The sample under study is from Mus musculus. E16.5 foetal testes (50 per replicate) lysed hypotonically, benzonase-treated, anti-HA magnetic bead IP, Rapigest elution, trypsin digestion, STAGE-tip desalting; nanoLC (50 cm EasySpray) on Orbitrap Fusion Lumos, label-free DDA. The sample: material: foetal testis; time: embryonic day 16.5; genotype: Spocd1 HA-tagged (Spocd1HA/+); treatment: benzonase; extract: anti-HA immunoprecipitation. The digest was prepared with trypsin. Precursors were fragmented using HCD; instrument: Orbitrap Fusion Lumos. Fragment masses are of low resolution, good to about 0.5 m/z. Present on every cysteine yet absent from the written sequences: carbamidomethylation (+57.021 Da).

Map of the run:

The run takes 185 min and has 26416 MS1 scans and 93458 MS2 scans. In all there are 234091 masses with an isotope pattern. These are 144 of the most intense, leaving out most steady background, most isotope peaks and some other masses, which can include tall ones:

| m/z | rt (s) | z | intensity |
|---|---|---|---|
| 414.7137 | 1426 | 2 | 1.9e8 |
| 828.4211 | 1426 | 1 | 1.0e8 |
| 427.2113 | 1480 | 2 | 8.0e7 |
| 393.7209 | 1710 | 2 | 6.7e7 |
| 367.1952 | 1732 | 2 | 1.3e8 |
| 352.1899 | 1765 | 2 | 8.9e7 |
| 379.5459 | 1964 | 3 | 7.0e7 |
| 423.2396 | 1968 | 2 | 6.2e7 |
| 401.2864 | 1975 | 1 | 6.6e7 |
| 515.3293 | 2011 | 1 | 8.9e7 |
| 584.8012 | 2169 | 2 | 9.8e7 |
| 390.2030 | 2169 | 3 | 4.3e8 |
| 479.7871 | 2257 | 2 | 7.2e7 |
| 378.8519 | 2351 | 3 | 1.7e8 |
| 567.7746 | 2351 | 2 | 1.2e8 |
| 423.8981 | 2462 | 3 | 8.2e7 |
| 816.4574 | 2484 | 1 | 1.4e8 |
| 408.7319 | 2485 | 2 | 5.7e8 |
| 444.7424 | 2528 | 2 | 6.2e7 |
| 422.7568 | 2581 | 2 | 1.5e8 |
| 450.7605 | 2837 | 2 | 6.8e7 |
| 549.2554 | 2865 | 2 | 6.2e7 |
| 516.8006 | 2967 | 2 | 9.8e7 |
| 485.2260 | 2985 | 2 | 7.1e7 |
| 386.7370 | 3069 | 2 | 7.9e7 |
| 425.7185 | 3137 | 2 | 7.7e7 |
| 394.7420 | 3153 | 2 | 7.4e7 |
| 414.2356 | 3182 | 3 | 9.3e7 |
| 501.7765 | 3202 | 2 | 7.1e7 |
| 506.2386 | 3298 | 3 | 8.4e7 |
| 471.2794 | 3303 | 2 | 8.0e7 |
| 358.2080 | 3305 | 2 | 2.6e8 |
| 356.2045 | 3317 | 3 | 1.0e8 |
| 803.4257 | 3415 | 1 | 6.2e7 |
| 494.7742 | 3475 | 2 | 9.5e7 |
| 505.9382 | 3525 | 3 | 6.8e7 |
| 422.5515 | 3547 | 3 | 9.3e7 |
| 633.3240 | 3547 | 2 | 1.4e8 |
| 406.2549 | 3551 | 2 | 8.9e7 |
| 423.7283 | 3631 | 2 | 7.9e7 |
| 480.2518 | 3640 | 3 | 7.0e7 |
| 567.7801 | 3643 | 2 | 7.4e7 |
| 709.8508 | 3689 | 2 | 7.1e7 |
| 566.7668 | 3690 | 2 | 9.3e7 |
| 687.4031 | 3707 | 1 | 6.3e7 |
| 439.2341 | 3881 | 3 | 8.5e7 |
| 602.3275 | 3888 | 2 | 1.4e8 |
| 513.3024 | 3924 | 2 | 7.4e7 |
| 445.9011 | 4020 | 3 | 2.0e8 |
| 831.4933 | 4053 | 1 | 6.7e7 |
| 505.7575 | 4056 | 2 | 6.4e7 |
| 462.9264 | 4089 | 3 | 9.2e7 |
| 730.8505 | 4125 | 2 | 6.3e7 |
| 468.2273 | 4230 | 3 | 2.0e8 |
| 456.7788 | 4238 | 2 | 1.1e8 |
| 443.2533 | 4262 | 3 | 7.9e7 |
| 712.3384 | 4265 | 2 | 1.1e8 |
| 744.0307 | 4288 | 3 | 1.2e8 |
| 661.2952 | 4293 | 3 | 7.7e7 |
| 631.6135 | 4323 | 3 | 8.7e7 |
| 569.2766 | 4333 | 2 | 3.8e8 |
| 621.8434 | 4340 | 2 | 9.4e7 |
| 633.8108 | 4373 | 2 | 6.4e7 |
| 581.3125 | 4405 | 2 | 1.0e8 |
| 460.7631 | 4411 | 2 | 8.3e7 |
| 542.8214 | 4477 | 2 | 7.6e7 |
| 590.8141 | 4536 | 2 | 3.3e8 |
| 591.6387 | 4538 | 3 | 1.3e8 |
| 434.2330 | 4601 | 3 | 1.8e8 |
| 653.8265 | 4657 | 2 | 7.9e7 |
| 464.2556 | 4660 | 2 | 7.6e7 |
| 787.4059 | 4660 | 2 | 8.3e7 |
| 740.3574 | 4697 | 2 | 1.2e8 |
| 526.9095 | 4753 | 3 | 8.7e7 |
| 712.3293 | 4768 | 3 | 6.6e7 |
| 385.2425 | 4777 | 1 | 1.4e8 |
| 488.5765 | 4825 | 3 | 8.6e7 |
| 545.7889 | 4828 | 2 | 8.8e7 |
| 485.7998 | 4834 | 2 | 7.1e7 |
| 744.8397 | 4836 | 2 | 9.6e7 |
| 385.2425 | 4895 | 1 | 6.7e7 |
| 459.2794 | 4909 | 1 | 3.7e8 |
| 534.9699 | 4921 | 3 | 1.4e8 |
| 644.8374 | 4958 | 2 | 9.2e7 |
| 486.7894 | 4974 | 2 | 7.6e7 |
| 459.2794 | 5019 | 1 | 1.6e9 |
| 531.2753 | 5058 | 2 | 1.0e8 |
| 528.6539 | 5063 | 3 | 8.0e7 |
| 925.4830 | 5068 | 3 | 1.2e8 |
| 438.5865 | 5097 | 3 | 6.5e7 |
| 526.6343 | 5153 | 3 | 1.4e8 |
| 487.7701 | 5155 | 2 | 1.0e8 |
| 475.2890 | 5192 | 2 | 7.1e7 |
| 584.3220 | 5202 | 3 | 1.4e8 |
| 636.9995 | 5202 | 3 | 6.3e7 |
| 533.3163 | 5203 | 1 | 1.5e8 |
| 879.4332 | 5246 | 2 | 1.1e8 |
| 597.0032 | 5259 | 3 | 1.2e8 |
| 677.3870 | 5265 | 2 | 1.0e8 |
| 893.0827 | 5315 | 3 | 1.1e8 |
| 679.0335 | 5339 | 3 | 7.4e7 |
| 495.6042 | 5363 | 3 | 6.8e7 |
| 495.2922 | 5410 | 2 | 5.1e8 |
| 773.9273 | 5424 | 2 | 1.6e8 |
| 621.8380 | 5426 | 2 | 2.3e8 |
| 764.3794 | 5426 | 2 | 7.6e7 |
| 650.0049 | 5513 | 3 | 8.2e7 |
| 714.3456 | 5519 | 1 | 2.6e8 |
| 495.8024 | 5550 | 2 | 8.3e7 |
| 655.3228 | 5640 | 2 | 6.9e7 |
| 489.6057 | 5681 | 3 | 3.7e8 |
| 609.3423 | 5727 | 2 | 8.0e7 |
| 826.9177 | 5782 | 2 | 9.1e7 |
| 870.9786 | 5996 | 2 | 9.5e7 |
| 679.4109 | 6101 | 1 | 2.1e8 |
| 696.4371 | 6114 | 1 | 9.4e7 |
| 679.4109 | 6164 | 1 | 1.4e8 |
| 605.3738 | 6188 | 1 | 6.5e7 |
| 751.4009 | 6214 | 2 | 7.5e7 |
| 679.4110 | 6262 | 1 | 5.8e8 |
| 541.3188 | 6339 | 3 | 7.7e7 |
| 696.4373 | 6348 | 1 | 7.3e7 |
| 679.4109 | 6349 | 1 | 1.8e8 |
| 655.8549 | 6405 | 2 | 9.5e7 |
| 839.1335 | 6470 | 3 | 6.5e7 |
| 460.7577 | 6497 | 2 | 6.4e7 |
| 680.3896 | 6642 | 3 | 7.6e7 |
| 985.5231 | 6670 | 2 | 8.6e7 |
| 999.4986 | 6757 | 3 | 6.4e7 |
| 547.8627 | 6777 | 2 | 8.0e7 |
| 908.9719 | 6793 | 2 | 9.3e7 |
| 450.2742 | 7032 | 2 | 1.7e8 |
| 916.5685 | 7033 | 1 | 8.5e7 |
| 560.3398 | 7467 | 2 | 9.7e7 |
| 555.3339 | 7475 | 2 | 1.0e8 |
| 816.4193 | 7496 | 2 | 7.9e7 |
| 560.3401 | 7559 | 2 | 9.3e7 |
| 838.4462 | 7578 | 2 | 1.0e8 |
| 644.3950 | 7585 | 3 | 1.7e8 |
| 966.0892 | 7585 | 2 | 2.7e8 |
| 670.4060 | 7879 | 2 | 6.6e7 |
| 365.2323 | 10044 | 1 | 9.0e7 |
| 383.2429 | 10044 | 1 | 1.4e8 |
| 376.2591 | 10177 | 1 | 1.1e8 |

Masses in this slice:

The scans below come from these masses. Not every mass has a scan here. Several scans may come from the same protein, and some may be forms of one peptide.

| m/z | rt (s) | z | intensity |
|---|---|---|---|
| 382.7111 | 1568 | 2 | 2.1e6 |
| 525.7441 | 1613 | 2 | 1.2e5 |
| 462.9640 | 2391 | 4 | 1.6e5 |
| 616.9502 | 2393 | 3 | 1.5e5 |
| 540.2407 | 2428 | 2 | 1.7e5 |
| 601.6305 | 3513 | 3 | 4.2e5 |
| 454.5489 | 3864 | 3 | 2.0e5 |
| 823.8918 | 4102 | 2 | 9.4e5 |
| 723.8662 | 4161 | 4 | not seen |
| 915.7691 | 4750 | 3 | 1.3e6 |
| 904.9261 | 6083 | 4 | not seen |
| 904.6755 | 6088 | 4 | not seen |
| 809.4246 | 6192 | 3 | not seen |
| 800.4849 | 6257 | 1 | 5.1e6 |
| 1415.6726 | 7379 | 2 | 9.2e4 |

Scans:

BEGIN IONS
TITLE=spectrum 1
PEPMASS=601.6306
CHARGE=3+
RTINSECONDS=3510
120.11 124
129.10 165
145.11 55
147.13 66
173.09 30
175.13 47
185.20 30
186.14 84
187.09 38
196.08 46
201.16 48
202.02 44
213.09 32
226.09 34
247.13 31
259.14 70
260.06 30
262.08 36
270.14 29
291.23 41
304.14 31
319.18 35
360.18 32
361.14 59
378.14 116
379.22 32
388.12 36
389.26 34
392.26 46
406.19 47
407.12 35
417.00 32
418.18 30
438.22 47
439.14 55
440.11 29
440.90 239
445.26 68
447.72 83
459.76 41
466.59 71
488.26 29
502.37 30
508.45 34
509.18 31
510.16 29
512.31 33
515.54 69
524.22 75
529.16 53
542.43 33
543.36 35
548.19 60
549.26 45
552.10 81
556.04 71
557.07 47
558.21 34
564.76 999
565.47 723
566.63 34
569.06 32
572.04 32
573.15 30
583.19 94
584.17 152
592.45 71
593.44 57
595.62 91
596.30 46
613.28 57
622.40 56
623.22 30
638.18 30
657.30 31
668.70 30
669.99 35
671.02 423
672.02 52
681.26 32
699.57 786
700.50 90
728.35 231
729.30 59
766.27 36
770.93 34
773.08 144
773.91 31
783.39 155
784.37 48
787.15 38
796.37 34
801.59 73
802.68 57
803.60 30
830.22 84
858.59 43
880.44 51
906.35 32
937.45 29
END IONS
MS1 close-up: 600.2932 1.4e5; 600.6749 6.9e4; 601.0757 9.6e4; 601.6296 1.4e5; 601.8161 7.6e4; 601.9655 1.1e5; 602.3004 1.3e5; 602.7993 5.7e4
Best hit: SGGGFGPDPGSGTTVPTRR (0.99)
Source protein: Sentrin-specific protease 3 (Senp3, Q9EP97)
Ion assignments: 120.11 [imm(F)], 145.11 [b2], 175.13 [y1], 259.14 [b4], 447.72 [y13+++], 564.76 [y11++], 595.62 [parent-H2O+++], 671.02 [y13++], 699.57 [y14++], 773.08 [y15++], 830.22 [y17++ or y7]

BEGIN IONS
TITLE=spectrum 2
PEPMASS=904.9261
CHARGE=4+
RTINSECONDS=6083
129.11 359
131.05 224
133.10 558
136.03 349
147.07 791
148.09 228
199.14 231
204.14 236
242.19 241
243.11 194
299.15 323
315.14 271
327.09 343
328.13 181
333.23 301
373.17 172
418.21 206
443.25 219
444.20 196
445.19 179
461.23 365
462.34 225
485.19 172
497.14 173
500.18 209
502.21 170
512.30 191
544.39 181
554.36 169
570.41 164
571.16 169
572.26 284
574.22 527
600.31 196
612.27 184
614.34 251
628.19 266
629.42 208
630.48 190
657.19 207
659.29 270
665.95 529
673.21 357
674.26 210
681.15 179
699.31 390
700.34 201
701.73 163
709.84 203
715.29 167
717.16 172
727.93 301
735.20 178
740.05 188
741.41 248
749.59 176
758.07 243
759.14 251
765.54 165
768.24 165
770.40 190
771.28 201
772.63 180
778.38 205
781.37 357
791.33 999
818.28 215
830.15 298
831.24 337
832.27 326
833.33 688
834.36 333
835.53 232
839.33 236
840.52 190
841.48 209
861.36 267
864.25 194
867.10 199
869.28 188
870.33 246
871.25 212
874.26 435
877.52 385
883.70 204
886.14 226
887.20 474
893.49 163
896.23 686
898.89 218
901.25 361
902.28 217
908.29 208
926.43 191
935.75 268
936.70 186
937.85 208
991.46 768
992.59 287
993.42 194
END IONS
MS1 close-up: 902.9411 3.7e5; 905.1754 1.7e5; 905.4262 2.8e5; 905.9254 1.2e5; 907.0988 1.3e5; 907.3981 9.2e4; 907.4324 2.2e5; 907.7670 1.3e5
Best hit: YYEDKPEGGACAGVKEDLGACLLQSACVLQEGK at M+1 (0.98)
Source protein: Cytochrome c oxidase assembly factor 5 (Coa5, Q99M07)
Ion assignments: 129.11 [y1-H2O], 136.03 [imm(Y)], 147.07 [y1], 204.14 [y2], 299.15 [a2], 315.14 [y3-H2O], 327.09 [b2], 333.23 [y3], 461.23 [y4], 571.16 [b4], 574.22 [y5], 673.21 [y6], 699.31 [b5], 700.34 [b5 iso1], 833.33 [y7], 834.36 [y7 iso1], 874.26 [y16++], 908.29 [b7-NH3], 991.46 [y9], 992.59 [y9 iso1]

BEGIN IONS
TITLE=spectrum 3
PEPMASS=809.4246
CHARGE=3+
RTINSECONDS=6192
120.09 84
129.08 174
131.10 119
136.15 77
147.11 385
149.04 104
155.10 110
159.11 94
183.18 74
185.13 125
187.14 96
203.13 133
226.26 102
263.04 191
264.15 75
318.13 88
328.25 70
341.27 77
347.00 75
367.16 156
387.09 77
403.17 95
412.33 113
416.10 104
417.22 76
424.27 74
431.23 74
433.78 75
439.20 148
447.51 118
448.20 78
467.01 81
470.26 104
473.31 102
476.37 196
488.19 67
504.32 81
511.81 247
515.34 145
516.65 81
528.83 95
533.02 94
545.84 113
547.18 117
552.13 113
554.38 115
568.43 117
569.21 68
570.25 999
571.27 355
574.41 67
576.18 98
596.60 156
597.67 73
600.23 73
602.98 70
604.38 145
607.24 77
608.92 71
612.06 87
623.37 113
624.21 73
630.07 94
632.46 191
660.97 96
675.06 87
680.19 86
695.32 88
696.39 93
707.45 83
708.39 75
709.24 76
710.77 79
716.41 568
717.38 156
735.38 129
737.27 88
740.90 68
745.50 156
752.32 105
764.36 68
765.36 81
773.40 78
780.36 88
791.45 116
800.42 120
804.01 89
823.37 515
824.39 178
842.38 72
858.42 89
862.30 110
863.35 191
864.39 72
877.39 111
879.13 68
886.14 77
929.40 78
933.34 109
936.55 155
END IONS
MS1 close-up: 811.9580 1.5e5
Best hit: MHAVGGAAGAAGALAGLGGLPGVPGPDGK (0.98)
Source protein: Hypermethylated in cancer 1 protein (Hic1, Q9R1Y5)
Ion assignments: 129.08 [y1-H2O], 147.11 [y1], 187.14 [y2-NH3], 412.33 [b10++ or y9++], 416.10 [y4], 439.20 [b4], 473.31 [y5], 476.37 [b12++], 511.81 [b13++], 568.43 [b14++], 570.25 [y6], 571.27 [y6 iso1], 632.46 [b16++], 695.32 [b8], 752.32 [b9], 823.37 [y9 or b10], 936.55 [y10]

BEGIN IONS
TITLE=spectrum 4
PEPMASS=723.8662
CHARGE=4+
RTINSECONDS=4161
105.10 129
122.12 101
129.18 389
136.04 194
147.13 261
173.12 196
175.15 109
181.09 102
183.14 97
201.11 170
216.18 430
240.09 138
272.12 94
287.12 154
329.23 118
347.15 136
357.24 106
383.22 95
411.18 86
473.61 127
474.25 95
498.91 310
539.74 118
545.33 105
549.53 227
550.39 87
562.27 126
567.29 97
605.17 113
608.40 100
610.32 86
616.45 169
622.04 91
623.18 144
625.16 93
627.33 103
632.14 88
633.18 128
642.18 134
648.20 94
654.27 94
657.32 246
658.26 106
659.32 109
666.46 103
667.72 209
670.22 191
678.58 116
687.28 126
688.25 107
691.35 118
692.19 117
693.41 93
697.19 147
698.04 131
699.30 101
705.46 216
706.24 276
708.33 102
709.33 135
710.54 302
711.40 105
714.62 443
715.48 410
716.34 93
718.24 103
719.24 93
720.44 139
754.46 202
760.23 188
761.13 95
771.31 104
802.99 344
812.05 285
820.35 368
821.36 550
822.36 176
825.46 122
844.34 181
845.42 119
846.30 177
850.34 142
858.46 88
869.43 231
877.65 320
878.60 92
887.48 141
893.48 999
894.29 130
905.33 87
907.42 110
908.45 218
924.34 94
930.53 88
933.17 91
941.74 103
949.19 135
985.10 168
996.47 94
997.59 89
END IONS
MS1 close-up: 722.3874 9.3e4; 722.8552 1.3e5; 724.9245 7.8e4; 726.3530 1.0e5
Best hit: SQAAEKPLVSQMDDKMHPQIIQQNR (0.99)
Source protein: RNA exonuclease 4 (Rexo4, Q6PAQ4)
Ion assignments: 175.15 [y1], 216.18 [b2], 287.12 [b3], 498.91 [y8++], 545.33 [y4], 754.46 [y12++ or y6-NH3], 771.31 [y6], 802.99 [y20+++], 812.05 [y13++], 825.46 [b8], 877.65 [y14++], 893.48 [y23+++], 941.74 [y15++], 949.19 [b17++], 985.10 [y16++], 996.47 [y8]

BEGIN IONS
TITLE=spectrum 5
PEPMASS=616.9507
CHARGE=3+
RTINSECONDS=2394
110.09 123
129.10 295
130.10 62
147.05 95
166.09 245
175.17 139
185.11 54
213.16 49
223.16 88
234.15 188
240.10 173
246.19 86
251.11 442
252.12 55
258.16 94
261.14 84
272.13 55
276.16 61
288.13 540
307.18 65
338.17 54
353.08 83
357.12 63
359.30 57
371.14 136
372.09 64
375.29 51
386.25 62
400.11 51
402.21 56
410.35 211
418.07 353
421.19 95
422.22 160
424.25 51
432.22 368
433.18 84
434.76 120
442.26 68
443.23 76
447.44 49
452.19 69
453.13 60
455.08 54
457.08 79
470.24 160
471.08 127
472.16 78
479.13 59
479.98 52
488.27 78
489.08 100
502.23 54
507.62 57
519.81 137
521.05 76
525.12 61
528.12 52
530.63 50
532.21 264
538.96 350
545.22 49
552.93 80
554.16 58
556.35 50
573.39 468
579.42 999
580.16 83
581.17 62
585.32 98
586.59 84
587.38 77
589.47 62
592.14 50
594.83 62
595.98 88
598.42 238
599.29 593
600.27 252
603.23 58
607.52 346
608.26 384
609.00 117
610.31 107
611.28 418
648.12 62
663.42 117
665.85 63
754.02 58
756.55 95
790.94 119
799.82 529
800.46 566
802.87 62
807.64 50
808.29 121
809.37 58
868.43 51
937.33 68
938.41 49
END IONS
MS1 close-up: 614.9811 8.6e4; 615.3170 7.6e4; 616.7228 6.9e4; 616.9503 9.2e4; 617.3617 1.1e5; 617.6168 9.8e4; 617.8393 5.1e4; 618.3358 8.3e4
Best hit: IHSGEKPYECQVCGGK (0.99)
Source protein: Hypermethylated in cancer 1 protein (Hic1, Q9R1Y5)
Ion assignments: 110.09 [imm(H)], 129.10 [y1-H2O], 147.05 [y1], 223.16 [a2], 251.11 [b2], 261.14 [y3], 338.17 [b3], 421.19 [y4], 579.42 [y15+++], 599.29 [y10++], 611.28 [parent-H2O+++], 663.42 [y11++], 756.55 [y13++], 799.82 [y14++], 808.29 [y7], 809.37 [y7 iso1], 868.43 [y15++], 937.33 [y8], 938.41 [y8 iso1]

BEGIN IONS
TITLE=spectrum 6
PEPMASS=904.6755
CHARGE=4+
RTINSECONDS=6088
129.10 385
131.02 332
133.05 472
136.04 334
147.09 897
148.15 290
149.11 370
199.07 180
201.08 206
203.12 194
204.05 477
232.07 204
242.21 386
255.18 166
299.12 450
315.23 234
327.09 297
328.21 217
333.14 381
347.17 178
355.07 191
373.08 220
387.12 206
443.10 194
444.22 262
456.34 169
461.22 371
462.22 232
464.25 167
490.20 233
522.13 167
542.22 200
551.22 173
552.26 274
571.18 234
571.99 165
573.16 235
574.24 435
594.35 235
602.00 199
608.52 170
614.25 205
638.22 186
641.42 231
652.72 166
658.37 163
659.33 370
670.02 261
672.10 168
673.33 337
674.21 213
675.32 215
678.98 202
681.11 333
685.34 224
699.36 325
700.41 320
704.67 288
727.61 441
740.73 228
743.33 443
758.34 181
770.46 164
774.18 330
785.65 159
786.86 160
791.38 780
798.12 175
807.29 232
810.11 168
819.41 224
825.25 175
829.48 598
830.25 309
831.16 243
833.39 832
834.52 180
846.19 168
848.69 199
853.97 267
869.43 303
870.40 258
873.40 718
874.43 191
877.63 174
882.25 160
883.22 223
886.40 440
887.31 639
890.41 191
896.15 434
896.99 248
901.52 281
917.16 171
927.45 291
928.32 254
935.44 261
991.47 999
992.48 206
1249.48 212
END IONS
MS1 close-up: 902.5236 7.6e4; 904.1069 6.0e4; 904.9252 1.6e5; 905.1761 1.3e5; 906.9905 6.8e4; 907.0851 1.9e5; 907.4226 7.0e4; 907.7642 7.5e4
Best hit: YYEDKPEGGACAGVKEDLGACLLQSACVLQEGK (0.99)
Source protein: Cytochrome c oxidase assembly factor 5 (Coa5, Q99M07)
Ion assignments: 129.10 [y1-H2O], 136.04 [imm(Y)], 147.09 [y1], 204.05 [y2], 299.12 [a2], 327.09 [b2], 333.14 [y3], 444.22 [y4-NH3], 461.22 [y4], 571.18 [b4], 574.24 [y5], 673.33 [y6], 699.36 [b5], 833.39 [y7], 834.52 [y7 iso1], 935.44 [b17++], 991.47 [y9], 992.48 [y9 iso1]

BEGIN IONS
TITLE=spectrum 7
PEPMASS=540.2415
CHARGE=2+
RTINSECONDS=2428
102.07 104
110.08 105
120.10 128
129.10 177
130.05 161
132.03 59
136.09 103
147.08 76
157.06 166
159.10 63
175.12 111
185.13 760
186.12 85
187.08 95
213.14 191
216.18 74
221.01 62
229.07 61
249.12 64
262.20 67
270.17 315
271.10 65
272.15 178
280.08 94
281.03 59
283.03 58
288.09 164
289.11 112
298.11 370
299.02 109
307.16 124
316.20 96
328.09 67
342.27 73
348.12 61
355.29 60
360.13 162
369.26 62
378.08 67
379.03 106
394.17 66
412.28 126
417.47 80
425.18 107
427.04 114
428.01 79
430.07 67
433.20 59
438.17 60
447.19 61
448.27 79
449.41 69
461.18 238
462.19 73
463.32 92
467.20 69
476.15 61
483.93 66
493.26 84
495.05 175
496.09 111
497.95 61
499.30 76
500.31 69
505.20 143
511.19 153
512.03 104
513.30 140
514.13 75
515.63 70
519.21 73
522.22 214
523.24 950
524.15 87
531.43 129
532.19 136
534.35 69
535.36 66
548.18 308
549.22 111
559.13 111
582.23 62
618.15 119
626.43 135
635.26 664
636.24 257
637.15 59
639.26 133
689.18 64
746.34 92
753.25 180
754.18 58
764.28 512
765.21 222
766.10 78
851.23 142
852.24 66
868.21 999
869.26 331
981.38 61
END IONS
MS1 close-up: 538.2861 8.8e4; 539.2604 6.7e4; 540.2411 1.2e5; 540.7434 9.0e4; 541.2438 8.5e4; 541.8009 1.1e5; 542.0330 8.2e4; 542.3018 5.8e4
Best hit: EWESSTANR (0.99)
Source protein: RNA exonuclease 4 (Rexo4, Q6PAQ4)
Ion assignments: 102.07 [a1], 157.06 [y1-H2O], 159.10 [imm(W)], 175.12 [y1], 288.09 [a2], 289.11 [y2], 298.11 [b2-H2O], 316.20 [b2], 360.13 [y3], 427.04 [b3-H2O], 461.18 [y4], 462.19 [y4 iso1], 531.43 [parent-H2O++], 532.19 [b4], 548.18 [y5], 549.22 [y5 iso1], 635.26 [y6], 636.24 [y6 iso1], 764.28 [y7], 765.21 [y7 iso1]

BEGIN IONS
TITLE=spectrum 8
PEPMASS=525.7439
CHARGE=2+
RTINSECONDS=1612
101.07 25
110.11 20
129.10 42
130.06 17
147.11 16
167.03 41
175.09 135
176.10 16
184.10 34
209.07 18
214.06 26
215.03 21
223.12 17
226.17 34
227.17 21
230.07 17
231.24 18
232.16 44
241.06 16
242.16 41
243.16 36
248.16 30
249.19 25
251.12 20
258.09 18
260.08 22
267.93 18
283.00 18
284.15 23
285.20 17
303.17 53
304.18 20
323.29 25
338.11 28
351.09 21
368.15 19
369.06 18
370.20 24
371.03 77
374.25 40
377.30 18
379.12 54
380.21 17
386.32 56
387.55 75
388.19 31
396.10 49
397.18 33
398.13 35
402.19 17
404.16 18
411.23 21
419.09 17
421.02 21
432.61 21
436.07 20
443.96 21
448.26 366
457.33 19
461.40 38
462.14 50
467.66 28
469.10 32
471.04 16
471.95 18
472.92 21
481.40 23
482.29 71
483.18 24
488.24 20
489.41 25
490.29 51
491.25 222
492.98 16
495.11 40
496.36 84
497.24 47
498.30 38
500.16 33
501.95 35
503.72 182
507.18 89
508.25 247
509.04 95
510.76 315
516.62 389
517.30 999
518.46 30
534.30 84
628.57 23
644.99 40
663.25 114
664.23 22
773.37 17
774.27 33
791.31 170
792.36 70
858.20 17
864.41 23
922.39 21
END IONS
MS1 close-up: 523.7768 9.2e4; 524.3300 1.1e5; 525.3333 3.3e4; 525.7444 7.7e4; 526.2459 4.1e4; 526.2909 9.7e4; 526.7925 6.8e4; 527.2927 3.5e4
Best hit: QMQECAKR (0.99)
Source protein: Exosome RNA helicase MTR4 (Mtrex, Q9CZU3)
Ion assignments: 101.07 [a1], 175.09 [y1], 232.16 [a2], 260.08 [b2], 303.17 [y2], 370.20 [b3-H2O], 371.03 [b3-NH3], 374.25 [y3], 388.19 [b3], 500.16 [b4-NH3], 516.62 [parent-H2O++], 534.30 [y4], 663.25 [y5], 664.23 [y5 iso1], 774.27 [y6-NH3], 791.31 [y6], 792.36 [y6 iso1], 922.39 [y7]

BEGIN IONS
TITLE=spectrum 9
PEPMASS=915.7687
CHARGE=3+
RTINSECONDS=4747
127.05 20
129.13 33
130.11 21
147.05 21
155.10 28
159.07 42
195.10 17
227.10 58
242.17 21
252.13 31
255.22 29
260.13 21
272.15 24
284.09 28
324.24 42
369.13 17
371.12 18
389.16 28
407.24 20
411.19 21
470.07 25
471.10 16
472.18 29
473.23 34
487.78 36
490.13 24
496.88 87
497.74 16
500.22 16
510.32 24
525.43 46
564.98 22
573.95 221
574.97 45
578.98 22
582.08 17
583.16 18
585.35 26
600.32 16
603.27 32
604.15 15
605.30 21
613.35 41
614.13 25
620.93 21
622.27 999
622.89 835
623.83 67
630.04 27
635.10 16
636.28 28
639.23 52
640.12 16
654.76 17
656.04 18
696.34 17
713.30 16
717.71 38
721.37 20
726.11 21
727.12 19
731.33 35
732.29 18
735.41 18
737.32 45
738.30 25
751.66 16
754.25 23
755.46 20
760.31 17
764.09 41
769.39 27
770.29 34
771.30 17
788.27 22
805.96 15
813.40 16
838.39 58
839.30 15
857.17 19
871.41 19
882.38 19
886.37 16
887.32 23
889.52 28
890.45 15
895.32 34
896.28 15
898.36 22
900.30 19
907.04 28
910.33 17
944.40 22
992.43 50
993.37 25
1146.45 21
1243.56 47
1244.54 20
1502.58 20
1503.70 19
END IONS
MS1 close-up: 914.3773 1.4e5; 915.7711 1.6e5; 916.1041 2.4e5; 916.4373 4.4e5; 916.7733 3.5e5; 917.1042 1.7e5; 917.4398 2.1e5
Best hit: MKETIQGTGSWGPEPPGPGTTYSNPR (0.99)
Source protein: Sentrin-specific protease 3 (Senp3, Q9EP97)
Ion assignments: 159.07 [imm(W)], 242.17 [b2-H2O], 260.13 [b2], 272.15 [y2], 389.16 [b3], 472.18 [b4-H2O], 473.23 [y4], 490.13 [b4], 496.88 [y9++], 573.95 [y11++], 585.35 [b5-H2O], 603.27 [b5], 604.15 [b5 iso1], 622.27 [y12++], 636.28 [y5], 731.33 [b6], 732.29 [b6 iso1], 737.32 [y6], 738.30 [y6 iso1], 788.27 [b7], 838.39 [y7], 839.30 [y7 iso1], 889.52 [b8], 890.45 [b8 iso1], 895.32 [y8], 896.28 [y8 iso1], 992.43 [y9], 993.37 [y9 iso1], 1146.45 [y11], 1502.58 [b14], 1503.70 [b14 iso1]

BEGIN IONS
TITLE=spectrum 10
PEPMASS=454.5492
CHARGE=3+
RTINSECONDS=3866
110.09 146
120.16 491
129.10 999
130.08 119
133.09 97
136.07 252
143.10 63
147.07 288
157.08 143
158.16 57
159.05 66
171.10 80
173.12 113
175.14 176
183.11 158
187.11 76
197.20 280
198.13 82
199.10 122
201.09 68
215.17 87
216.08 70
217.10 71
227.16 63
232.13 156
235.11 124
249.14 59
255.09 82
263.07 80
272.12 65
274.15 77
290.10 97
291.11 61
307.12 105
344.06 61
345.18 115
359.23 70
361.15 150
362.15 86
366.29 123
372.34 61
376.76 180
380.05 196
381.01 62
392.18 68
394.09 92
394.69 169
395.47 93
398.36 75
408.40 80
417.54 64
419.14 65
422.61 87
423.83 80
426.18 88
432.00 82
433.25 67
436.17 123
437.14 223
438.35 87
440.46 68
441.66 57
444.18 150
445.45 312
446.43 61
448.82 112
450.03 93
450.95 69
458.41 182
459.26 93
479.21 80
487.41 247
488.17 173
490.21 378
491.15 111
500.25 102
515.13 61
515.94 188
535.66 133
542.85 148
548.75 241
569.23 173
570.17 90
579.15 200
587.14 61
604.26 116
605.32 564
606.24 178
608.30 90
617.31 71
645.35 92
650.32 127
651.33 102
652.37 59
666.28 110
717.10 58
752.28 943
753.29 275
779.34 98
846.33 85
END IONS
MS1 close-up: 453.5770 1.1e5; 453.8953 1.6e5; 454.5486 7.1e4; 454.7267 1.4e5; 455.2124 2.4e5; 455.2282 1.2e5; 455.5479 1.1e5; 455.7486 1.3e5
Best hit: [Gln->pyro-Glu]-QIYKELCHCK (0.99)
Source protein: Sentrin-specific protease 3 (Senp3, Q9EP97)
Ion assignments: 110.09 [imm(H)], 129.10 [y1-H2O], 136.07 [imm(Y)], 147.07 [y1], 197.20 [a2], 307.12 [y2], 359.23 [y5++], 380.05 [b6++ or y8+++], 444.18 [y3], 448.82 [parent-H2O+++], 569.23 [y8++], 604.26 [y4], 608.30 [b9++], 645.35 [b5], 846.33 [y6]

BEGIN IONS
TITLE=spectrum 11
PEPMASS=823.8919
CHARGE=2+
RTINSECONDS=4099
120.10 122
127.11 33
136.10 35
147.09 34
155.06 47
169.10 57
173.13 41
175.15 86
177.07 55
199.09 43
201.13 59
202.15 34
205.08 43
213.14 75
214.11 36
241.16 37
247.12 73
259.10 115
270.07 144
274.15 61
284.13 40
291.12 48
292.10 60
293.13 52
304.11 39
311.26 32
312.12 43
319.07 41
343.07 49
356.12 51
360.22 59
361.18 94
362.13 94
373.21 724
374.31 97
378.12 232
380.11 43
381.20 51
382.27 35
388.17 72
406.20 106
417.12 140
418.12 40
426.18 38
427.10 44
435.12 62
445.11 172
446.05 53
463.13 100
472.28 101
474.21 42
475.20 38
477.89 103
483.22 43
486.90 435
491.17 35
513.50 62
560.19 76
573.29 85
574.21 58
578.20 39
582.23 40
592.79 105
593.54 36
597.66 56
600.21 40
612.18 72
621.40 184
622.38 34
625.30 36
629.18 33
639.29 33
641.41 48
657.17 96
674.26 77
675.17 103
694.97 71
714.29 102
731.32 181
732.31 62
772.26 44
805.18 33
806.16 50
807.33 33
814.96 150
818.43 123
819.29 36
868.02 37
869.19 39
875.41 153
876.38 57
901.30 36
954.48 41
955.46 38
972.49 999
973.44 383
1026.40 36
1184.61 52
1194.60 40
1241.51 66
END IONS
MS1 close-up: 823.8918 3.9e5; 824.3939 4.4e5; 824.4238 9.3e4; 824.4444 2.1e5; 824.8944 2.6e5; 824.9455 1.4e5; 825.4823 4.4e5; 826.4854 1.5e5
Compared with scan 1, this peptide measures about 156.10 Da lighter. Recurring here: that scan's b4 and y1. Moved by the same mass, divided by the ion's charge: scan 1's y11++ to 486.90 (y10++ here), y13++ to 592.79 (y12++ here), y14++ to 621.40 (y13++ here).
Best hit: SGGGFGPDPGSGTTVPTR (0.99)
Source protein: Sentrin-specific protease 3 (Senp3, Q9EP97)
Ion assignments: 120.10 [imm(F)], 127.11 [b2-H2O], 175.15 [y1], 241.16 [b4-H2O], 259.10 [b4], 373.21 [y3], 374.31 [y3 iso1], 378.12 [a5], 388.17 [b5-H2O], 406.20 [b5], 435.12 [a6], 445.11 [b6-H2O], 446.05 [b6-H2O iso1], 463.13 [b6], 472.28 [y4], 477.89 [y10-H2O++], 486.90 [y10++], 560.19 [b7], 573.29 [y5], 592.79 [y12++], 621.40 [y13++], 657.17 [b8-H2O], 675.17 [b8], 714.29 [y7-NH3 or y15-H2O++], 731.32 [y7], 732.31 [y7 iso1], 772.26 [b9], 814.96 [parent-H2O++], 818.43 [y8], 819.29 [y8 iso1], 875.41 [y9], 876.38 [y9 iso1], 954.48 [y10-H2O], 972.49 [y10], 1184.61 [y12], 1241.51 [y13]

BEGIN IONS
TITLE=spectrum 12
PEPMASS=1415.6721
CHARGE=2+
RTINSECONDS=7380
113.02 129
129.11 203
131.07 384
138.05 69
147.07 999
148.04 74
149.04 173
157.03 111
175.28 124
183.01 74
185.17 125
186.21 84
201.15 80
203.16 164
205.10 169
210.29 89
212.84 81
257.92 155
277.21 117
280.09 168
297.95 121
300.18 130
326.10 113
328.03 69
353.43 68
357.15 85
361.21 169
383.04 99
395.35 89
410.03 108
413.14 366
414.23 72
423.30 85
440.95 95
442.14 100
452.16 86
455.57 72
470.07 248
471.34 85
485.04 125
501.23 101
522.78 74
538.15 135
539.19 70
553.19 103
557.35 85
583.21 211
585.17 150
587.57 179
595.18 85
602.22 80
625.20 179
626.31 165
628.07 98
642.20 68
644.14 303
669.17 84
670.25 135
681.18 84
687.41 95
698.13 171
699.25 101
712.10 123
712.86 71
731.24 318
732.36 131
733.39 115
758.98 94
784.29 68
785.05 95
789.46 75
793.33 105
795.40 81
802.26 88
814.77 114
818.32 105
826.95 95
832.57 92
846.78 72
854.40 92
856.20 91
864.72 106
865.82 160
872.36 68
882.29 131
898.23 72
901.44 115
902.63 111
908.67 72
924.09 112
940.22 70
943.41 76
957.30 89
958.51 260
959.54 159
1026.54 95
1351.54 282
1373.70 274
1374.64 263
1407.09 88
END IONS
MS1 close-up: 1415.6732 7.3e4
Best hit: SPLDPDSGLLSCTLPNGFGGLSGPEGER at M+1 (0.98)
Source protein: Sentrin-specific protease 3 (Senp3, Q9EP97)
Ion assignments: 157.03 [a2 or y1-H2O], 175.28 [y1], 185.17 [b2], 280.09 [b3-H2O], 361.21 [y3], 413.14 [b4], 414.23 [b4 iso1], 625.20 [b6], 644.14 [y6], 687.41 [y14++], 731.24 [y7], 732.36 [y7 iso1], 854.40 [a9], 882.29 [b9], 901.44 [y9], 958.51 [y10], 959.54 [y10 iso1], 1373.70 [y14], 1374.64 [y14 iso1]

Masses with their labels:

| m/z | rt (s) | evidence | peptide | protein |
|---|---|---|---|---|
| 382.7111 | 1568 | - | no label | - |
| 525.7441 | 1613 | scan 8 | QMQECAKR | Mtrex |
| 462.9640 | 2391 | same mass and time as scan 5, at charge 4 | IHSGEKPYECQVCGGK | Hic1 |
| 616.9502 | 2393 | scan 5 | IHSGEKPYECQVCGGK | Hic1 |
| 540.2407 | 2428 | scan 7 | EWESSTANR | Rexo4 |
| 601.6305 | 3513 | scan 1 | SGGGFGPDPGSGTTVPTRR | Senp3 |
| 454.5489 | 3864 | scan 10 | [Gln->pyro-Glu]-QIYKELCHCK | Senp3 |
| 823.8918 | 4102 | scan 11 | SGGGFGPDPGSGTTVPTR | Senp3 |
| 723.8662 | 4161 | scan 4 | SQAAEKPLVSQMDDKMHPQIIQQNR | Rexo4 |
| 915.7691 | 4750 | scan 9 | MKETIQGTGSWGPEPPGPGTTYSNPR | Senp3 |
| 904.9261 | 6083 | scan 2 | YYEDKPEGGACAGVKEDLGACLLQSACVLQEGK at M+1 | Coa5 |
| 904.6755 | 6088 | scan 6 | YYEDKPEGGACAGVKEDLGACLLQSACVLQEGK | Coa5 |
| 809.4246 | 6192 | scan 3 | MHAVGGAAGAAGALAGLGGLPGVPGPDGK | Hic1 |
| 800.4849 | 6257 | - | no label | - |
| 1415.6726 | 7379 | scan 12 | SPLDPDSGLLSCTLPNGFGGLSGPEGER at M+1 | Senp3 |

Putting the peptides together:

- Scans 1, 9, 10, 11 and 12: 5 peptides of Sentrin-specific protease 3 (Senp3, Q9EP97). These scans cover residues 1-26, 42-60, 226-253 and 556-565 of its 568 residues.
- Scans 3 and 5: 2 peptides of Hypermethylated in cancer 1 protein (Hic1, Q9R1Y5). These scans cover residues 584-599 and 612-640 of its 733 residues.
- Scans 4 and 7: 2 peptides of RNA exonuclease 4 (Rexo4, Q6PAQ4). These scans cover residues 95-119 and 410-418 of its 432 residues.